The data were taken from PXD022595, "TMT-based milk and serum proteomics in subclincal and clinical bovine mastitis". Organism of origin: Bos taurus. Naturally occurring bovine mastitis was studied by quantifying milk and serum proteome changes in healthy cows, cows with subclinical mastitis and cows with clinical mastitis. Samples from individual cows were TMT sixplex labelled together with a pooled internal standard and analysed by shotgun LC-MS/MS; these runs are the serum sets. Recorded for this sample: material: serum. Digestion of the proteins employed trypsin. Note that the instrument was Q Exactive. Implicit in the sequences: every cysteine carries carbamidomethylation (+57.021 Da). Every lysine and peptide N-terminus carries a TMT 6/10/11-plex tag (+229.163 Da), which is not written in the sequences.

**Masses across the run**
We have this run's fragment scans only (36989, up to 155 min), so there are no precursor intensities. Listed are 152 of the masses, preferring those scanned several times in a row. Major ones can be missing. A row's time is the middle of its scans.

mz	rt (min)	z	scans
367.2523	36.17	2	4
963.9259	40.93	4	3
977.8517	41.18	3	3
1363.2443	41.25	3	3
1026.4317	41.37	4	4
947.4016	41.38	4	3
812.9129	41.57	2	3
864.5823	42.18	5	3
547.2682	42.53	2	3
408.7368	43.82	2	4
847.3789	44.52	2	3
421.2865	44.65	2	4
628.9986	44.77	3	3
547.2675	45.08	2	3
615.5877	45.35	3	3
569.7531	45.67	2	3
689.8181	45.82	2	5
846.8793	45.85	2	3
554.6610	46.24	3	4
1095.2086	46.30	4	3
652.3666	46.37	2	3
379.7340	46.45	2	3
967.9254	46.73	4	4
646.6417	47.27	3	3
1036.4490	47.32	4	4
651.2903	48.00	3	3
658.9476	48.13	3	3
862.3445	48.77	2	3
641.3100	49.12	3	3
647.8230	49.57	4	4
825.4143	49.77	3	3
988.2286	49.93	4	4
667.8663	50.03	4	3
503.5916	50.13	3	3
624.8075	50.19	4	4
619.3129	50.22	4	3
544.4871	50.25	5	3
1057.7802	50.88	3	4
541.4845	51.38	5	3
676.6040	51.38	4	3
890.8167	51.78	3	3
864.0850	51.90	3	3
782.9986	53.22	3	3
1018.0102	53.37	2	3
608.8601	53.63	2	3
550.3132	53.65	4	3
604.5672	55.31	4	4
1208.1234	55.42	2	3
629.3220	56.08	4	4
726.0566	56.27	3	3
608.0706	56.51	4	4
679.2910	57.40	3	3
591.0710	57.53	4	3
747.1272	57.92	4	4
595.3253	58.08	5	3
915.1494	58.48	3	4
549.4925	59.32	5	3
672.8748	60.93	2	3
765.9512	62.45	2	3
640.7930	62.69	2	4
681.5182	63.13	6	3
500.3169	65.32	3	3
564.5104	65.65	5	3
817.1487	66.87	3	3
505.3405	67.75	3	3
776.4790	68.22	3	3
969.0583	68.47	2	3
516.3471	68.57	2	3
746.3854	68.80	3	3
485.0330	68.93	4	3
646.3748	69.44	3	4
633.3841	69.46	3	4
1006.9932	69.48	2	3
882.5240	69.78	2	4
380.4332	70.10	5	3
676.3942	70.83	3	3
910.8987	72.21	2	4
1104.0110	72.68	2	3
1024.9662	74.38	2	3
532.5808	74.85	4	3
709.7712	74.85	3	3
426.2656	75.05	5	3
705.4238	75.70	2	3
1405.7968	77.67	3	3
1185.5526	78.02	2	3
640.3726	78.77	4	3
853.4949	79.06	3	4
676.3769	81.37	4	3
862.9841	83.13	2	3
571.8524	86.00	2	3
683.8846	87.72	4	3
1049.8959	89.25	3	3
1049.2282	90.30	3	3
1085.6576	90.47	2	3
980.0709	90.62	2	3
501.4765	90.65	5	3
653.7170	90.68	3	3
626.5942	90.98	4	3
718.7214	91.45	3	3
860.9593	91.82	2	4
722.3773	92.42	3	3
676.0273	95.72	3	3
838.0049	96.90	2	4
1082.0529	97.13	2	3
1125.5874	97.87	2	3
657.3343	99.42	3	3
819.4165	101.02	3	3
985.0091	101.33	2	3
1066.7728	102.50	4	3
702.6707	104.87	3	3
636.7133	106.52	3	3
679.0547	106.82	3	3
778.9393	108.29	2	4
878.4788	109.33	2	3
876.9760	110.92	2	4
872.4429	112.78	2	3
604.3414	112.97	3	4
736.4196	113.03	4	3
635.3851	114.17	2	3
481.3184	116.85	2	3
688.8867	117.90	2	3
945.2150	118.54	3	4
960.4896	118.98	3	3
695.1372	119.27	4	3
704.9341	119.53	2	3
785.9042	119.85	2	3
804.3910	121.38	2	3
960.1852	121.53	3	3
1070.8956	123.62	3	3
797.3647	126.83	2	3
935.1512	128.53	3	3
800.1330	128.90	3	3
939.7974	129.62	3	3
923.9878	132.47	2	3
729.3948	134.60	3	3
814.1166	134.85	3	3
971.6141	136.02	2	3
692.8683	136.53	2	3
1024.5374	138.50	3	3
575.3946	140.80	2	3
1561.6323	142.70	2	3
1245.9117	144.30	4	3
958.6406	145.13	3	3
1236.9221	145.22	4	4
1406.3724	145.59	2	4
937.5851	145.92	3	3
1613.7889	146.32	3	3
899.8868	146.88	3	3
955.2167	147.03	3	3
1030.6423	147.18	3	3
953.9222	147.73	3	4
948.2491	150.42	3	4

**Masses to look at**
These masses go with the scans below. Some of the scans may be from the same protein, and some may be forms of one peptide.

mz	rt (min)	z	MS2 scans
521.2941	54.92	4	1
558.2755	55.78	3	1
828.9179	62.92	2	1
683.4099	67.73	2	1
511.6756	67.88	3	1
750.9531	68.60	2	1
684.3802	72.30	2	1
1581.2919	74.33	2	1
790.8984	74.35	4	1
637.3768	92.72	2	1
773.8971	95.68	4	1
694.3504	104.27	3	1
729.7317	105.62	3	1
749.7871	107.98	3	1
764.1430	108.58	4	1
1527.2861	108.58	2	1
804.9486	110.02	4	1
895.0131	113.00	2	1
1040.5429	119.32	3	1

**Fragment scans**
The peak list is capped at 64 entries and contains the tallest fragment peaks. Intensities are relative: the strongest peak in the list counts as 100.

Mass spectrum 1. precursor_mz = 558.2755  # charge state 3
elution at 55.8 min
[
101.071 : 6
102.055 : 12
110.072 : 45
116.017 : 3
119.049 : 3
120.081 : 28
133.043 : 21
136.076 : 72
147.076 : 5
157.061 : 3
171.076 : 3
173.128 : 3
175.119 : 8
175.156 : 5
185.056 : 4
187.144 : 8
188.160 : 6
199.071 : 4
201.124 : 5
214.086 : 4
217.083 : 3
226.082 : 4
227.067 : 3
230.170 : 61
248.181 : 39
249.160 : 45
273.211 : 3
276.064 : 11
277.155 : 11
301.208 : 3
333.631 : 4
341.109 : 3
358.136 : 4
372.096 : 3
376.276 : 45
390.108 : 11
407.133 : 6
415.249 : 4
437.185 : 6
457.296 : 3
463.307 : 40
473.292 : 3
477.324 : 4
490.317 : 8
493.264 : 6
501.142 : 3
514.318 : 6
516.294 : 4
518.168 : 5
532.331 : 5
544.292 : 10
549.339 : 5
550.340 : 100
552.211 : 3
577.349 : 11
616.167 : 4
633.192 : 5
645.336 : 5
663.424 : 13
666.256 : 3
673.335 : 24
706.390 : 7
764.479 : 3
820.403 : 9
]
Fragment annotation:
cleaved tag 230.170
y1 376.276
immonium F 120.081
b4 673.335
immonium E 102.055
y3 577.349
b3 544.292
b5 820.403
y2 490.317
y4 706.390
a4 645.336
b2 415.249
a3 516.294
b1 301.208
a1 273.211
y2-NH3 473.292
Putative IDs:
* ANEEFM(ox)ESNK - high, 90%
From: ferroxidase (CP, A0A3Q1NJB1)

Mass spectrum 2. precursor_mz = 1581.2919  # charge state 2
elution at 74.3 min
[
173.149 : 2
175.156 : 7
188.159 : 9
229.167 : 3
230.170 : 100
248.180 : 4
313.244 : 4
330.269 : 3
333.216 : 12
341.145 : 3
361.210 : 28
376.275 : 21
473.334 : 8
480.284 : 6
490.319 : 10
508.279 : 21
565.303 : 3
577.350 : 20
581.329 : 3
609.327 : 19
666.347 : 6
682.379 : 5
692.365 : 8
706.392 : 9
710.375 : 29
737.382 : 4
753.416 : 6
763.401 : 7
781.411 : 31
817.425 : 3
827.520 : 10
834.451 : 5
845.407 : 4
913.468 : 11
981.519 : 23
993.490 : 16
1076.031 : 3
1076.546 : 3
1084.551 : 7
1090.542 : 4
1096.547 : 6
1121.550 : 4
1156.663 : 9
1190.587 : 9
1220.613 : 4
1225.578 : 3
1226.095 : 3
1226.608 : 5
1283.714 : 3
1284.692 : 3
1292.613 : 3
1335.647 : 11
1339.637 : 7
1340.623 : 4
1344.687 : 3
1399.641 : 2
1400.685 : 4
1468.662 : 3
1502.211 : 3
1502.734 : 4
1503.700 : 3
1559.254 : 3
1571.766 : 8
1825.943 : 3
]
Fragment annotation:
cleaved tag 230.170
b5 781.411
b4 710.375
b1 361.210
y6 981.519
y1 376.275
b2 508.279
y3 577.350
b3 609.327
b7 993.490
a1 333.216
b10 1335.647
y11++ 913.468
y2 490.319
y4 706.392
y16++ 1190.587
b4-H2O 692.365
y14++ 1084.551
b5-H2O 763.401
y9 1339.637
a5 753.416
a2 480.284
y7 1096.547
y5 834.451
a4 682.379
y20++ 1400.685
b8 1121.550
b15++ 1090.542
b9 1220.613
a3 581.329
y11 1825.943
y8 1225.578
b18++ 1292.613
PDQ internal 341.145
y10 1468.662
y14-NH3++ 1076.031
y5-NH3 817.425
y17++ 1226.095
Putative IDs:
* MFTTAPDQVDKENEDFQESNK via the M+1 peak - very high, 99%
From: ferroxidase (CP, A0A3Q1NJB1)

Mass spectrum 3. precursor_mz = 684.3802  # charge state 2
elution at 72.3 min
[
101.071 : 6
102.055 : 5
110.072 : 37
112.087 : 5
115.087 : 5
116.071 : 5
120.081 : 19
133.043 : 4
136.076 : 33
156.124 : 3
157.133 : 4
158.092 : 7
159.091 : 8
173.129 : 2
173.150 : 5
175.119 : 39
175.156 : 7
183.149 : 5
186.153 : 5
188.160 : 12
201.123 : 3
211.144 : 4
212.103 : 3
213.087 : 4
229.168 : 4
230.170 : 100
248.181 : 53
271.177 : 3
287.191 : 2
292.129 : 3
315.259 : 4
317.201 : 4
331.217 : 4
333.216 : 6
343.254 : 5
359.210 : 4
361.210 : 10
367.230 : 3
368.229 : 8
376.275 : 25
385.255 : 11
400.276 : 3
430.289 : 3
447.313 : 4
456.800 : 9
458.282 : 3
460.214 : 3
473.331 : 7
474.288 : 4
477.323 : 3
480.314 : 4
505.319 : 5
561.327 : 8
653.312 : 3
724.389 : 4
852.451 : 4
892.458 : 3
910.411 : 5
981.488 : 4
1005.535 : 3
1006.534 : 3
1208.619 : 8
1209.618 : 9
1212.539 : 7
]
Fragment annotation:
cleaved tag 230.170
y1 175.119
immonium Y 136.076
y3 385.255
b1 361.210
b3 561.327
y3-NH3 368.229
y1-NH3 158.092
a1 333.216
immonium Q 101.071
immonium E 102.055
immonium R-NH3 112.087
b6 981.488
b5 852.451
b4 724.389
y2-NH3 271.177
y8 isotope 1006.534
y8 1005.535
y7 892.458
Putative IDs:
* MLSYQEPLR via the M+2 peak - very high, 99%
From: Coagulation factor XIII B chain (F13B, Q2TBQ1)

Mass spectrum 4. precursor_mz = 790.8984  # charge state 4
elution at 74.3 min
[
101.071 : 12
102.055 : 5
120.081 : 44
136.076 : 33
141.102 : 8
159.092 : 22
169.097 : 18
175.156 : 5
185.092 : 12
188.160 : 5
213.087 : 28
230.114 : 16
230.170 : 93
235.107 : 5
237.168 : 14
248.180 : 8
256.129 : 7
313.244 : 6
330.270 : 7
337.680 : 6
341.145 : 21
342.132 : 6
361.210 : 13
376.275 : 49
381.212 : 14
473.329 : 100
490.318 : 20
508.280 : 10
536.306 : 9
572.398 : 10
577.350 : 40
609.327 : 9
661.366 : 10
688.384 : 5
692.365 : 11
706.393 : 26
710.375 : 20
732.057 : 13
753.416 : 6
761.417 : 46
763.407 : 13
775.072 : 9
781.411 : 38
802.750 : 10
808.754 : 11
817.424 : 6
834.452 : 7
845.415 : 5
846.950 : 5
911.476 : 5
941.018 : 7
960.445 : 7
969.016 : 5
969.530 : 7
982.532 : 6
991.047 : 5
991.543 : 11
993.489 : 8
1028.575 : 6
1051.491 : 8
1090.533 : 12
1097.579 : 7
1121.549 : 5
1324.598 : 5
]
Fragment annotation:
cleaved tag 230.170
y1 376.275
immonium F 120.081
y3 577.350
b5 781.411
y4 706.393
PDQ internal 341.145
b4 710.375
y2 490.318
b5-H2O 763.407
b1 361.210
b15++ 1090.533
immonium Q 101.071
b4-H2O 692.365
b2 508.280
b3 609.327
b7 993.489
y5 834.452
y5-NH3 817.424
a5 753.416
b12++ 911.476
b11++ 846.950
y4-H2O 688.384
immonium E 102.055
b8 1121.549
Putative IDs:
* MFTTAPDQVDKENEDFQESNK - very high, 99%
From: ferroxidase (CP, A0A3Q1NJB1)

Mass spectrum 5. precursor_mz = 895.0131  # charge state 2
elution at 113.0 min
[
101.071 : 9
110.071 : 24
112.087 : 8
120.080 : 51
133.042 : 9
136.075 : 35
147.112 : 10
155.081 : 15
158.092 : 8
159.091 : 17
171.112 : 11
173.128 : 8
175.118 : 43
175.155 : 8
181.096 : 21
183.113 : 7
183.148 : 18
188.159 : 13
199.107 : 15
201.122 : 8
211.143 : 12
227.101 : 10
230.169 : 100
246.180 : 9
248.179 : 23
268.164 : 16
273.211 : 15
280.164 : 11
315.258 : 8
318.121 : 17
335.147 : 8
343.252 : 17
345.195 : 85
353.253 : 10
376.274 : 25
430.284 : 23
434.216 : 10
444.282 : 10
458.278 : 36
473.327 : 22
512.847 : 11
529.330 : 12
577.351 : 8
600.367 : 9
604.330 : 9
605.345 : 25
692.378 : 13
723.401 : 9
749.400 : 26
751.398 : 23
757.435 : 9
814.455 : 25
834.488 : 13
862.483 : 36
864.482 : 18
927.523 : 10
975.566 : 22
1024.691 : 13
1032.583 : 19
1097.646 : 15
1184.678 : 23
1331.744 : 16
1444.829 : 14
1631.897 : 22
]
Fragment annotation:
cleaved tag 230.169
b1 345.195
immonium F 120.080
y1 175.118
b6 862.483
b2 458.278
b5 749.400
b3 605.345
y7 814.455
y11 1184.678
a2 430.284
b7 975.566
b8 1032.583
PL-CO internal 183.148
y2-NH3 318.121
y12 1331.744
IGP internal 268.164
y10 1097.646
GP internal 155.081
y13 1444.829
a6 834.488
b4 692.378
PL internal 211.143
GL internal 171.112
y3 434.216
y6 757.435
immonium C(cam) 133.042
y2 335.147
a3 577.351
y1-NH3 158.092
immonium R-NH3 112.087
Putative IDs:
* DLFSGLIGPLIVCR - very high, 99%
From: ferroxidase (CP, A0A3Q1NJB1)

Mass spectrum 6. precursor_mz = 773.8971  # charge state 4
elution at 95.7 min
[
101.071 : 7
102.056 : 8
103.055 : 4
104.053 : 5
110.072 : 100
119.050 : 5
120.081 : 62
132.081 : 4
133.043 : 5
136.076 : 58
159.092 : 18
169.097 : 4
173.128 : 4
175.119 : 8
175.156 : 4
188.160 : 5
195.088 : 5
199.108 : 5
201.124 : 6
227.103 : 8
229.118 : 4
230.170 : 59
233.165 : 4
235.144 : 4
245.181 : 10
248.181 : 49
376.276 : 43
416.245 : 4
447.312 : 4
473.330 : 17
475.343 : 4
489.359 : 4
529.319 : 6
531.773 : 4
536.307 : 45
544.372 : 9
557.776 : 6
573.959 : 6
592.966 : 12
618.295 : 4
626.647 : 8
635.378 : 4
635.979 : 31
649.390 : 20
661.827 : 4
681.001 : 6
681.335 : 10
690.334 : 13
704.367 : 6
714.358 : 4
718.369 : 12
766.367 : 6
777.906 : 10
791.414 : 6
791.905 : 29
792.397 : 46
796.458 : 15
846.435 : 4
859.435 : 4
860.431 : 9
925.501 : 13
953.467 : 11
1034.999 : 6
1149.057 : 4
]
Fragment annotation:
immonium H 110.072
immonium F 120.081
cleaved tag 230.170
immonium Y 136.076
y2 536.307
y1 376.276
b13+++ 635.979
b10++ 791.905
y3 649.390
immonium W 159.092
y4 796.458
b14+++ 690.334
y5 925.501
b12+++ 592.966
b9++ 718.369
b13++ 953.467
b11++ 860.431
immonium E 102.056
b16+++ 766.367
VE-CO internal 201.124
b14++ 1034.999
b11+++ 573.959
immonium C(cam) 133.043
HG internal 195.088
b8++ 661.827
VE internal 229.118
b6++ 531.773
b16++ 1149.057
Putative IDs:
* WNFDNRPYIFHGEYVEFLCK - high, 90%
From: Coagulation factor XIII B chain (F13B, Q2TBQ1)

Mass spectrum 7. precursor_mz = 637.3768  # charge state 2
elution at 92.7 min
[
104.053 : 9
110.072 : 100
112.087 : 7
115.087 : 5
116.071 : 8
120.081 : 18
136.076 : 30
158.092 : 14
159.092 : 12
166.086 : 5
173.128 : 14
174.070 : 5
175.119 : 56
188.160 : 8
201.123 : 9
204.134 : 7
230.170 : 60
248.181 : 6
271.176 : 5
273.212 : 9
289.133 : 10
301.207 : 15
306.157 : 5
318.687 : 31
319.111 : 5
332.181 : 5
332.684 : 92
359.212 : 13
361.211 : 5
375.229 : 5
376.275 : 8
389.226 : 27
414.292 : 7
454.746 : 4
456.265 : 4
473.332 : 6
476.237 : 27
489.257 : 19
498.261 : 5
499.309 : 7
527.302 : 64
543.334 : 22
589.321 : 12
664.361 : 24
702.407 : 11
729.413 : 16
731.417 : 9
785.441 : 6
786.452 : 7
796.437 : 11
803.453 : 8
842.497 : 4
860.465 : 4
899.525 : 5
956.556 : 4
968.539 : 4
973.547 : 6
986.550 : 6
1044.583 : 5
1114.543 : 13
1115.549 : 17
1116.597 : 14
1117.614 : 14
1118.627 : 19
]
Fragment annotation:
cleaved tag 230.170
y1 175.119
b3 543.334
b4 729.413
b1 301.207
y1-NH3 158.092
immonium W 159.092
y6 731.417
a1 273.212
immonium R-NH3 112.087
b2 414.292
y8 973.547
b7 986.550
b6 899.525
y2-NH3 271.176
y7 860.465
b5 842.497
b7-H2O 968.539
Putative IDs:
* ALEWLGSIR - moderate, 75%

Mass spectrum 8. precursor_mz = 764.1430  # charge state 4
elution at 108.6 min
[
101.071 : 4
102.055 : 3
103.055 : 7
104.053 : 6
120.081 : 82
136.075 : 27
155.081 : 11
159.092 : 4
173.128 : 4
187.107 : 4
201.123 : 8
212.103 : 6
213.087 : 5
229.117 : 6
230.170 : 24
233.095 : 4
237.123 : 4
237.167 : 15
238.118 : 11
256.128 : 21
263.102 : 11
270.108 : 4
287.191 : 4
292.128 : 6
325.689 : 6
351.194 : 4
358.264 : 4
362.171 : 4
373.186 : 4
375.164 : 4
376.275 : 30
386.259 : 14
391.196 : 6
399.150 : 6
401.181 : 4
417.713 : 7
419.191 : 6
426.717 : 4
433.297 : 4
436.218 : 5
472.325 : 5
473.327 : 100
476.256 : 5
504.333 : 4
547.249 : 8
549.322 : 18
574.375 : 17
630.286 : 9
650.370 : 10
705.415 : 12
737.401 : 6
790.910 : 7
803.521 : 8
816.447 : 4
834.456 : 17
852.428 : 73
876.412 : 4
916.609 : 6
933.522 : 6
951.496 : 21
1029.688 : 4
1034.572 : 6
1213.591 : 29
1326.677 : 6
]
Fragment annotation:
y2 473.327
immonium F 120.081
b6 852.428
y1 376.275
b9 1213.591
immonium Y 136.075
cleaved tag 230.170
b7 951.496
PGT internal 256.128
b3 549.322
y5 834.456
y3 574.375
y2++ 237.167
b2 386.259
y4 705.415
PGT-H2O internal 238.118
PG internal 155.081
FD internal 263.102
b4 650.370
PGTYQ internal 547.249
TV internal 201.123
y12++ 790.910
y6 933.522
y7 1034.572
YQ internal 292.128
b10 1326.677
b5 737.401
DL internal 229.117
immonium M 104.053
PGTY internal 419.191
DVF internal 362.171
TV-CO internal 173.128
a2 358.264
y5-H2O 816.447
immonium Q 101.071
MT internal 233.095
b1 287.191
immonium E 102.055
Putative IDs:
* GVYTSDVFDLFPGTYQTVEMTPK - very high, 99%
From: ferroxidase (CP, A0A3Q1NJB1)

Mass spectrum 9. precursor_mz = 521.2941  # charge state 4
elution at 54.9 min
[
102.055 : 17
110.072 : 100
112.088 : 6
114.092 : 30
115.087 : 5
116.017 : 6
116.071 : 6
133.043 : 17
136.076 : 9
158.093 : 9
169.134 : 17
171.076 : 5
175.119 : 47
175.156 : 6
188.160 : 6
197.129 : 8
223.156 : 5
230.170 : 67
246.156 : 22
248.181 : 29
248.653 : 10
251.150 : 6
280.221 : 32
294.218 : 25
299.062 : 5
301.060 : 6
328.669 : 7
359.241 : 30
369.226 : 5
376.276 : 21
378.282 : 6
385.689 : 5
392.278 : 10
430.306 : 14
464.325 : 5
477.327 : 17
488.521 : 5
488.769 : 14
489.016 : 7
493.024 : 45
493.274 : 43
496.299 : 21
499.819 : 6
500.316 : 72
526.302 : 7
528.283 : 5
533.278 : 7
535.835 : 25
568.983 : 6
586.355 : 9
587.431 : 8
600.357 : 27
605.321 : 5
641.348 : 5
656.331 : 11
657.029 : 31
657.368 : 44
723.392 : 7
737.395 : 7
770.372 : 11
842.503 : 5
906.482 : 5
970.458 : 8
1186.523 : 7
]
Fragment annotation:
immonium H 110.072
cleaved tag 230.170
y1 175.119
y3 359.241
y2 246.156
y4 496.299
immonium E 102.055
immonium C(cam) 133.043
y5 656.331
y4++ 248.653
y1-NH3 158.093
immonium Y 136.076
y5++ 328.669
immonium R-NH3 112.088
Putative IDs:
* RPVHEYKGCHLAR via the M+1 peak - moderate, 70%
From: Inhibitor of carbonic anhydrase (INHCA, A0A3Q1MUV9), if the peptide is right

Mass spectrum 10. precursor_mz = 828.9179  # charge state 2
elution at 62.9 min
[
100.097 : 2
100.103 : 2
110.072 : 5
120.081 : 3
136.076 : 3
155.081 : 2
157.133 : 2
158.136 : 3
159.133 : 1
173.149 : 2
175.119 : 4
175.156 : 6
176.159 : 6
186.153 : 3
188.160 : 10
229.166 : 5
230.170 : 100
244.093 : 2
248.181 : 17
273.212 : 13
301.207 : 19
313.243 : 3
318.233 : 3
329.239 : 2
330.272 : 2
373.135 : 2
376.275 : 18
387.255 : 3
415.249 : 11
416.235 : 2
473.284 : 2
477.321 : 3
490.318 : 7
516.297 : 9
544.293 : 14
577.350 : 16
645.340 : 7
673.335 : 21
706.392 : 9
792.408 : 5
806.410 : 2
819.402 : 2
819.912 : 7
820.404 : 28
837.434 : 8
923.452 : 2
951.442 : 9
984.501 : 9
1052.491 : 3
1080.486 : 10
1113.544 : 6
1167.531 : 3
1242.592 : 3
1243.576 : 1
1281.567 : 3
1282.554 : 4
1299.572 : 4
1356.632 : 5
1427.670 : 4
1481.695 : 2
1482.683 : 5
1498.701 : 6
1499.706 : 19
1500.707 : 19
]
Relative to scan 1, this peptide measures about 15.98 Da lighter. Recurring here: scan 1's b2, b3, b4, b5, y1, y2, y3 and y4.
Fragment annotation:
cleaved tag 230.170
b5 820.404
b4 673.335
b1 301.207
y1 376.275
y3 577.350
b3 544.293
a1 273.212
b2 415.249
b7 1080.486
b6 951.442
y6 984.501
y4 706.392
a3 516.297
y5 837.434
a4 645.340
y2 490.318
parent-H2O++ 819.912
y7 1113.544
y9 1356.632
a5 792.408
b9 1281.567
a2 387.255
a7 1052.491
y8 1242.592
immonium F 120.081
NE internal 244.093
NEE internal 373.135
a6 923.452
Putative IDs:
* ANEEFMESNK - very high, 99%
From: ferroxidase (CP, A0A3Q1NJB1)

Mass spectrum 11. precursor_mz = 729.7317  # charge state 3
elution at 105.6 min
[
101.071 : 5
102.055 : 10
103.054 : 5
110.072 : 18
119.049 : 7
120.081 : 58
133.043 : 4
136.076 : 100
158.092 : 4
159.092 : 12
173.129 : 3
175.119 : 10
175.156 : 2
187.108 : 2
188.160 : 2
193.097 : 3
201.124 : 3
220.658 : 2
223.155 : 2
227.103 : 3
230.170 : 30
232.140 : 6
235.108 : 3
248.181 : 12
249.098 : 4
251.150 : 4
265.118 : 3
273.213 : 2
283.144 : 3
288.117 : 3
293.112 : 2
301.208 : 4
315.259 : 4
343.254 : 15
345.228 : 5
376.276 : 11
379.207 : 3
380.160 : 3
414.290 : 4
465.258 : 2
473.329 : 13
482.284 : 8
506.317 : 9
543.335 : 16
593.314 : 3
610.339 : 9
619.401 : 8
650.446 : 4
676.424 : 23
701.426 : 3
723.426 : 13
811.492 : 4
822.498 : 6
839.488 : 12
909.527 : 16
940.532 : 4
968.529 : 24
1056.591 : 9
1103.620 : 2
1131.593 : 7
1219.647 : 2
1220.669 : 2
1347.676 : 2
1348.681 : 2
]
Fragment annotation:
immonium Y 136.076
immonium F 120.081
cleaved tag 230.170
b6 968.529
b4 676.424
immonium H 110.072
y8 909.527
b1 343.254
y6 723.426
b5 839.488
y1 175.119
immonium E 102.055
y5 610.339
y9 1056.591
b2 506.317
y4 482.284
b3 619.401
b7 1131.593
y2 232.140
y7 822.498
y3 345.228
immonium Q 101.071
a5 811.492
a1 315.259
a6 940.532
HL internal 251.150
y1-NH3 158.092
FS internal 235.108
IQH internal 379.207
YE-CO internal 265.118
y5-NH3 593.314
YE internal 293.112
SV internal 187.108
b9-H2O isotope 1348.681
HL-CO internal 223.155
y4-NH3 465.258
y10 1219.647
b9-H2O 1347.676
Putative IDs:
* LYLGYEYFSVIQHLGR - very high, 99%
From: Inhibitor of carbonic anhydrase (INHCA, A0A3Q1MUV9)

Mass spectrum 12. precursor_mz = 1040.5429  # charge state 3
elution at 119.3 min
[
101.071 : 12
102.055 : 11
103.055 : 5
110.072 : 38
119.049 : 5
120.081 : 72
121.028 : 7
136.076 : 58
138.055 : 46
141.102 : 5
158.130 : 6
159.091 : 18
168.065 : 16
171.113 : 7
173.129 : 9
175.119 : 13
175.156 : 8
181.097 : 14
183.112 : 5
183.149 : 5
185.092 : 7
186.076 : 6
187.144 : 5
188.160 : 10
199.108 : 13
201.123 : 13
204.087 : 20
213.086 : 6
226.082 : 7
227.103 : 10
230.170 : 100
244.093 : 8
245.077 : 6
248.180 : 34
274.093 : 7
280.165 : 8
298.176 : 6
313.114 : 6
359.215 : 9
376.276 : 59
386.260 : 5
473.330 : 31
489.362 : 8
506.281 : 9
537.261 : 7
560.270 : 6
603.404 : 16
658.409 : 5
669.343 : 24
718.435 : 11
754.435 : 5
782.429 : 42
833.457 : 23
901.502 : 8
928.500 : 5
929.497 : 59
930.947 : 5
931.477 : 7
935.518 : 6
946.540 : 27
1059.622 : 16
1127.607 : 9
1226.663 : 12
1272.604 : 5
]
Fragment annotation:
cleaved tag 230.170
immonium F 120.081
b5 929.497
y1 376.276
immonium Y 136.076
b4 782.429
y6 946.540
b3 669.343
y5 833.457
y7 1059.622
y3 603.404
PT-H2O internal 181.097
PT internal 199.108
TV internal 201.123
b8 1226.663
y4 718.435
immonium E 102.055
TV-CO internal 173.129
b7 1127.607
b2 506.281
b1 359.215
a5 901.502
y2 489.362
EN internal 244.093
PTV-H2O internal 280.165
EN-H2O internal 226.082
PT-CO internal 171.113
DE internal 245.077
PTV internal 298.176
PTVFD internal 560.270
a4 754.435
TV-H2O internal 183.112
Putative IDs:
* EFYLFPTVFDENESLLLDDNIK - very high, 99%
From: ferroxidase (CP, A0A3Q1NJB1)

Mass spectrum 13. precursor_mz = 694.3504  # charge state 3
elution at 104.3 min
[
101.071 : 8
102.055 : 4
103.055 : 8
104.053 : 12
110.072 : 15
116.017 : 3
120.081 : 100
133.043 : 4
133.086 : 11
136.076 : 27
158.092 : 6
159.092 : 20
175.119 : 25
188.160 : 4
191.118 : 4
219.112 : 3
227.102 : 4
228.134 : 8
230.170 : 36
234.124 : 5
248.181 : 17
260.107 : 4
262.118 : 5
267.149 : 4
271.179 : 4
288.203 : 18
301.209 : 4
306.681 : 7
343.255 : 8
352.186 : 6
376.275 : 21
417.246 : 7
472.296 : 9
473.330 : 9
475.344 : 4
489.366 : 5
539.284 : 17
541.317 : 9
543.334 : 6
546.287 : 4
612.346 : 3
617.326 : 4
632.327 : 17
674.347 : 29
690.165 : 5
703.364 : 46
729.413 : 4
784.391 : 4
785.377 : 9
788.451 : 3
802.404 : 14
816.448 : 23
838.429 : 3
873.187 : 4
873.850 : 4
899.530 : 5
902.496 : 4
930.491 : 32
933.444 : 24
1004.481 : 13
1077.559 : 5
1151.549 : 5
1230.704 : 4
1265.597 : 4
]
Fragment annotation:
immonium F 120.081
b4 703.364
cleaved tag 230.170
b6 930.491
y6 674.347
y1 175.119
y8 933.444
b5 816.448
y2 288.203
b3 632.327
y7 802.404
y9 1004.481
immonium M 104.053
y7-NH3 785.377
b2 472.296
b1 343.255
immonium Q 101.071
LN internal 228.134
y3 417.246
y1-NH3 158.092
NF-CO internal 234.124
NF internal 262.118
y10 1151.549
b7 1077.559
MQ internal 260.107
y5 617.326
immonium E 102.055
y4 546.287
FA-CO internal 191.118
y2-NH3 271.179
y7-H2O 784.391
a6 902.496
y11 1265.597
immonium C(cam) 133.043
a5 788.451
FA internal 219.112
Putative IDs:
* IECALNFAMQGAEEIR - very high, 99%
From: Coagulation factor XIII B chain (F13B, Q2TBQ1)

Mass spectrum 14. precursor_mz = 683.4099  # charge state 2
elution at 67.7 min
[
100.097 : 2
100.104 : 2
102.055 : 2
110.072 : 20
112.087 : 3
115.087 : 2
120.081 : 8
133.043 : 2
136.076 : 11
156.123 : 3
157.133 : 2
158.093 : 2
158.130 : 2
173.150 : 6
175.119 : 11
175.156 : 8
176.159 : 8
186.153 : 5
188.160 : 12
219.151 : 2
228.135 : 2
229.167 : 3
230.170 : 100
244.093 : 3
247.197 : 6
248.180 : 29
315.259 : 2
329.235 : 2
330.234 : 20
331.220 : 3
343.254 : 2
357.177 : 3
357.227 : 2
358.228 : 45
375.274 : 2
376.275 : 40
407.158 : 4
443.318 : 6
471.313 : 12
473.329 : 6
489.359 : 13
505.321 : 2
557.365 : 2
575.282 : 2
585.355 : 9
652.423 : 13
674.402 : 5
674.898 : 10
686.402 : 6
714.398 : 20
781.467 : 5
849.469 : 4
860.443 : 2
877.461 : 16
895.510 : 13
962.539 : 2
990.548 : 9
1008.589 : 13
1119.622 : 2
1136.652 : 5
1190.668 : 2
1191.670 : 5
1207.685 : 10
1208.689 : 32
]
Fragment annotation:
cleaved tag 230.170
b1 358.228
y1 376.275
b4 714.398
a1 330.234
b5 877.461
y6 1008.589
y3 652.423
y5 895.510
y2 489.359
b2 471.313
immonium Y 136.076
parent-NH3++ 674.898
b3 585.355
b6 990.548
a4 686.402
a2 443.318
y4 781.467
parent-H2O++ 674.402
a5 849.469
NEY internal 407.158
NE internal 244.093
INE internal 357.177
immonium E 102.055
a3 557.365
IN internal 228.135
b5-NH3 860.443
Putative IDs:
* QINEYIK - very high, 99%
From: Corticosteroid-binding globulin (SERPINA6, E1BF81)

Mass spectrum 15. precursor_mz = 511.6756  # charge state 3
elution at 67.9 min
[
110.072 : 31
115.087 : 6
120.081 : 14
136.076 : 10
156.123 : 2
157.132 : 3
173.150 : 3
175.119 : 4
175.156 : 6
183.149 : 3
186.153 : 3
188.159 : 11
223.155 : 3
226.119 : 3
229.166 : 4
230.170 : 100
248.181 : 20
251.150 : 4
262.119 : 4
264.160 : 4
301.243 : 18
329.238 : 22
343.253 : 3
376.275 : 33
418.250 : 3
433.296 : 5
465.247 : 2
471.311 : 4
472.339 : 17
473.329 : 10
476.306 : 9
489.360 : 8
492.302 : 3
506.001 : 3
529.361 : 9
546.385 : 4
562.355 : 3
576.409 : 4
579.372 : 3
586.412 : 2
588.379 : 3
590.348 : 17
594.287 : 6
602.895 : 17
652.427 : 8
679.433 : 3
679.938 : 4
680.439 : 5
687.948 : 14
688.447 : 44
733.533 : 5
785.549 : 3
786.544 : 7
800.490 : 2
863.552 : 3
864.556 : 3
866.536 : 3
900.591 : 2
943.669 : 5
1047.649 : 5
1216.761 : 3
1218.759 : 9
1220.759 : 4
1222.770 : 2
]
Fragment annotation:
cleaved tag 230.170
y1 376.275
b1 329.238
a1 301.243
y4++ 472.339
y6++ 602.895
b3 590.348
immonium F 120.081
b2 476.306
y5++ 529.361
y4 943.669
y2 733.533
a3 562.355
b6++ 579.372
parent-NH3+++ 506.001
b5 800.490
Putative IDs:
* VFNPIKK - very high, 99%
From: ferroxidase (CP, A0A3Q1NJB1)

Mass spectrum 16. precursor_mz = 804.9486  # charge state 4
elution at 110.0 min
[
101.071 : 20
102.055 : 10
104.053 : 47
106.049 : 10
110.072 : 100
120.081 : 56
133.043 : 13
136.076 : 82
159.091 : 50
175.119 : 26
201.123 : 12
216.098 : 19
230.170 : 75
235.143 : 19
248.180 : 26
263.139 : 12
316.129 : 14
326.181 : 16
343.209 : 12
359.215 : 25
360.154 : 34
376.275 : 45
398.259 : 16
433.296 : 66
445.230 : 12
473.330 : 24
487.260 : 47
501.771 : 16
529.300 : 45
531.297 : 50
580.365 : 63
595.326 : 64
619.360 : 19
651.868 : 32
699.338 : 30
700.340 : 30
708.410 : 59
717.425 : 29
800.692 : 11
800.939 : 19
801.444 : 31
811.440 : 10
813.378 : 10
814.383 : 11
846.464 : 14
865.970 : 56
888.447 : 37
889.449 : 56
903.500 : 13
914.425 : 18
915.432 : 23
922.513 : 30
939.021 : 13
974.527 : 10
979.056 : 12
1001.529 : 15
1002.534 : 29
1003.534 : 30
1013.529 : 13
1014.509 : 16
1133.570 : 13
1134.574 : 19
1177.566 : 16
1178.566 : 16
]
Fragment annotation:
immonium H 110.072
cleaved tag 230.170
y2 433.296
b7++ 595.326
y3 580.365
b9++ 708.410
immonium F 120.081
b11++ 865.970
b3 531.297
immonium W 159.091
y1 376.275
b6-NH3++ 529.300
b8++ 651.868
b10++ 801.444
b12++ 922.513
y4 717.425
y4++ 359.215
immonium Q 101.071
parent-NH3++++ isotope 800.939
SQ internal 216.098
b2-H2O 398.259
WE internal 316.129
y5 846.464
b13++ 979.056
LS internal 201.123
parent-NH3++++ 800.692
y6 974.527
immonium E 102.055
Putative IDs:
* SVDGKEDLIWELLSQAQEHFGK - high, 90%
From: Inhibitor of carbonic anhydrase (INHCA, A0A3Q1MUV9)

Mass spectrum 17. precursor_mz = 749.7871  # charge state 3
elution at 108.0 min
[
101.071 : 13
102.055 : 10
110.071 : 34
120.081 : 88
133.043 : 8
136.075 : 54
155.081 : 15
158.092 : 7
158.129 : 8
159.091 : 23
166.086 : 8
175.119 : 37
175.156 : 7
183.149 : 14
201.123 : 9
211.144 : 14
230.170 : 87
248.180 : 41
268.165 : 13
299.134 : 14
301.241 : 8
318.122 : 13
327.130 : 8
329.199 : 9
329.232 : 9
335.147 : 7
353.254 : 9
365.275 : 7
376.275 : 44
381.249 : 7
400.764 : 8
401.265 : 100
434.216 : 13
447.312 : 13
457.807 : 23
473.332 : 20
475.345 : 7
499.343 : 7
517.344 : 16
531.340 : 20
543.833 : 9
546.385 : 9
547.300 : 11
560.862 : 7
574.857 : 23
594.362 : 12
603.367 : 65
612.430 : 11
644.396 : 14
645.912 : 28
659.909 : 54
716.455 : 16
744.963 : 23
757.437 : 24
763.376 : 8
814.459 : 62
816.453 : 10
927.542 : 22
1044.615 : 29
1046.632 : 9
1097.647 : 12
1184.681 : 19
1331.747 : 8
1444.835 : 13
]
Fragment annotation:
b3++ 401.265
immonium F 120.081
cleaved tag 230.170
b7++ 603.367
y7 814.459
b8++ 659.909
y1 175.119
y6 757.437
b4++ 457.807
b6++ 574.857
b10++ 744.963
y8 927.542
b5++ 531.340
y11 1184.681
b9++ 716.455
GP internal 155.081
PL-CO internal 183.149
PL internal 211.144
y3 434.216
y13 1444.835
IGP internal 268.165
y2-NH3 318.122
b7-H2O++ 594.362
y10 1097.647
y4 547.300
immonium C(cam) 133.043
a1 301.241
y12 1331.747
y1-NH3 158.092
y2 335.147
LIGP internal 381.249
Putative IDs:
* VKDLFSGLIGPLIVCR via the M+2 peak - very high, 99%
From: ferroxidase (CP, A0A3Q1NJB1)

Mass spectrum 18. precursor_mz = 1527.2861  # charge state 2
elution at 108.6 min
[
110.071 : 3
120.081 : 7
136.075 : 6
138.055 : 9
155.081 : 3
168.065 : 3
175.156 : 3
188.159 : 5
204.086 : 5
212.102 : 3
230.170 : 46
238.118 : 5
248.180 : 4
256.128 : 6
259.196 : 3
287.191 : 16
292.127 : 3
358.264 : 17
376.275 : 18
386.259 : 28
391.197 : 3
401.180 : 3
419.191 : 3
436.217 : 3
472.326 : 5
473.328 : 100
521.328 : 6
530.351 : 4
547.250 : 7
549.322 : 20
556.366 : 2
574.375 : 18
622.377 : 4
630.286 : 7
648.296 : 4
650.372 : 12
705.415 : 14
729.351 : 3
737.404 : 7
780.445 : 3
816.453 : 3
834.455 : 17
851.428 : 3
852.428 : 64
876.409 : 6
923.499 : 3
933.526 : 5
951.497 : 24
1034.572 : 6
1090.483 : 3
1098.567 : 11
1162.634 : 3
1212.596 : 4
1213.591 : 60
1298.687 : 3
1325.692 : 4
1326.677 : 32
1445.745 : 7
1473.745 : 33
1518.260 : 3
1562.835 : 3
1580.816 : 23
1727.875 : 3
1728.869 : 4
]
Same neutral mass as scan 8, in a different charge state and at about the same time. Shared peaks include that scan's b10, y1, y2, y3, y4, y5, y6 and y7.
Fragment annotation:
y2 473.328
b6 852.428
b9 1213.591
cleaved tag 230.170
b11 1473.745
b10 1326.677
b2 386.259
b7 951.497
y12 1580.816
b3 549.322
y1 376.275
y3 574.375
y5 834.455
a2 358.264
b1 287.191
y4 705.415
b4 650.372
b8 1098.567
a11 1445.745
PGTYQ internal 547.250
b5 737.404
immonium F 120.081
a3 521.328
y7 1034.572
PGT internal 256.128
immonium Y 136.075
PGT-H2O internal 238.118
y6 933.526
y9 1325.692
b14 1728.869
a4 622.377
PGTYQT internal 648.296
y8 1162.634
y13 1727.875
a10 1298.687
a1 259.196
YQ internal 292.127
a7 923.499
PGTY internal 419.191
PG internal 155.081
y5-H2O 816.453
y3-H2O 556.366
Putative IDs:
* GVYTSDVFDLFPGTYQTVEMTPK - very high, 99%
From: ferroxidase (CP, A0A3Q1NJB1)

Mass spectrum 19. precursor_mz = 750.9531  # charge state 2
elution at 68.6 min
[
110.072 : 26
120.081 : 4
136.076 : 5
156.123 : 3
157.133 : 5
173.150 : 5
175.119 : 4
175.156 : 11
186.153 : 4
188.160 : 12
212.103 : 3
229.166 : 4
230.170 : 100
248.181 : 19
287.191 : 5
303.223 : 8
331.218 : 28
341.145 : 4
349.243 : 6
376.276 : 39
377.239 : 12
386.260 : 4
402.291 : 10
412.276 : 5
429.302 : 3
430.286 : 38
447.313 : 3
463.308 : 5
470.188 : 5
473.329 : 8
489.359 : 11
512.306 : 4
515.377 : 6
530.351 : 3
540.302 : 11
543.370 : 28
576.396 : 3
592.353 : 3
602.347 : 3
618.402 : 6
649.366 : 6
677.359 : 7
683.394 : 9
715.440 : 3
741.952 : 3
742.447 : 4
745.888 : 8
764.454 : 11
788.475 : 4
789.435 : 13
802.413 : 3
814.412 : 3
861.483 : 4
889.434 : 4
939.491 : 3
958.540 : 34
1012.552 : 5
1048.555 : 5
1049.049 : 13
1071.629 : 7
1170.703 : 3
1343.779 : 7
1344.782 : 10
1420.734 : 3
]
Fragment annotation:
cleaved tag 230.170
y1 376.276
b2 430.286
y6 958.540
b3 543.370
b1 331.218
y2 489.359
a2 402.291
a1 303.223
y7 1071.629
a3 515.377
y3 618.402
PNEE internal 470.188
b2-H2O 412.276
b7 1012.552
parent-NH3++ 742.447
PNE internal 341.145
y5 861.483
parent-H2O++ 741.952
y8 1170.703
Putative IDs:
* TVLPNEEIK - very high, 99%
From: ferroxidase (CP, A0A3Q1NJB1)

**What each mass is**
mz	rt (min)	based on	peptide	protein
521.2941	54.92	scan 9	RPVHEYKGCHLAR via the M+1 peak (uncertain)	INHCA, if the peptide is right
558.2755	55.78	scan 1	ANEEFM(ox)ESNK	ferroxidase (A0A3Q1NJB1)
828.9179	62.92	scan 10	ANEEFMESNK	ferroxidase (A0A3Q1NJB1)
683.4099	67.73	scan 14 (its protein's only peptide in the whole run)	QINEYIK	SERPINA6 (rests on one peptide)
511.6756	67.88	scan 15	VFNPIKK	ferroxidase (A0A3Q1NJB1)
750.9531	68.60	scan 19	TVLPNEEIK	ferroxidase (A0A3Q1NJB1)
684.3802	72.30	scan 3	MLSYQEPLR via the M+2 peak	F13B
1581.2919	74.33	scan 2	MFTTAPDQVDKENEDFQESNK via the M+1 peak	ferroxidase (A0A3Q1NJB1)
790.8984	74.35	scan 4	MFTTAPDQVDKENEDFQESNK	ferroxidase (A0A3Q1NJB1)
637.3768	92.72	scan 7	ALEWLGSIR (uncertain)	-
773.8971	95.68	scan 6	WNFDNRPYIFHGEYVEFLCK	F13B
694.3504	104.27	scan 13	IECALNFAMQGAEEIR	F13B
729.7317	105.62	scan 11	LYLGYEYFSVIQHLGR	INHCA
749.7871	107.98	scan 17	VKDLFSGLIGPLIVCR via the M+2 peak	ferroxidase (A0A3Q1NJB1)
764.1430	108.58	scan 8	GVYTSDVFDLFPGTYQTVEMTPK	ferroxidase (A0A3Q1NJB1)
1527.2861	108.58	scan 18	GVYTSDVFDLFPGTYQTVEMTPK	ferroxidase (A0A3Q1NJB1)
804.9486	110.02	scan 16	SVDGKEDLIWELLSQAQEHFGK	INHCA
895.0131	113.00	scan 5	DLFSGLIGPLIVCR	ferroxidase (A0A3Q1NJB1)
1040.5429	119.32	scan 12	EFYLFPTVFDENESLLLDDNIK	ferroxidase (A0A3Q1NJB1)

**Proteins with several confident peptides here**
- Scans 1, 2, 4, 5, 8, 10, 12, 15, 17, 18 and 19: 8 peptides of ferroxidase (CP, A0A3Q1NJB1). These scans cover residues 572-614, 881-896, 902-908, 943-952, 1004-1026 and 1050-1058 of its 1060 residues.
- Scans 3, 6 and 13: 3 peptides of Coagulation factor XIII B chain (F13B, Q2TBQ1). These scans cover residues 300-315, 598-617 and 652-660 of its 661 residues.
- Scans 11 and 16: 2 peptides of Inhibitor of carbonic anhydrase (INHCA, A0A3Q1MUV9). These scans cover residues 279-300 and 337-352 of its 708 residues. Scan 9 may belong here too.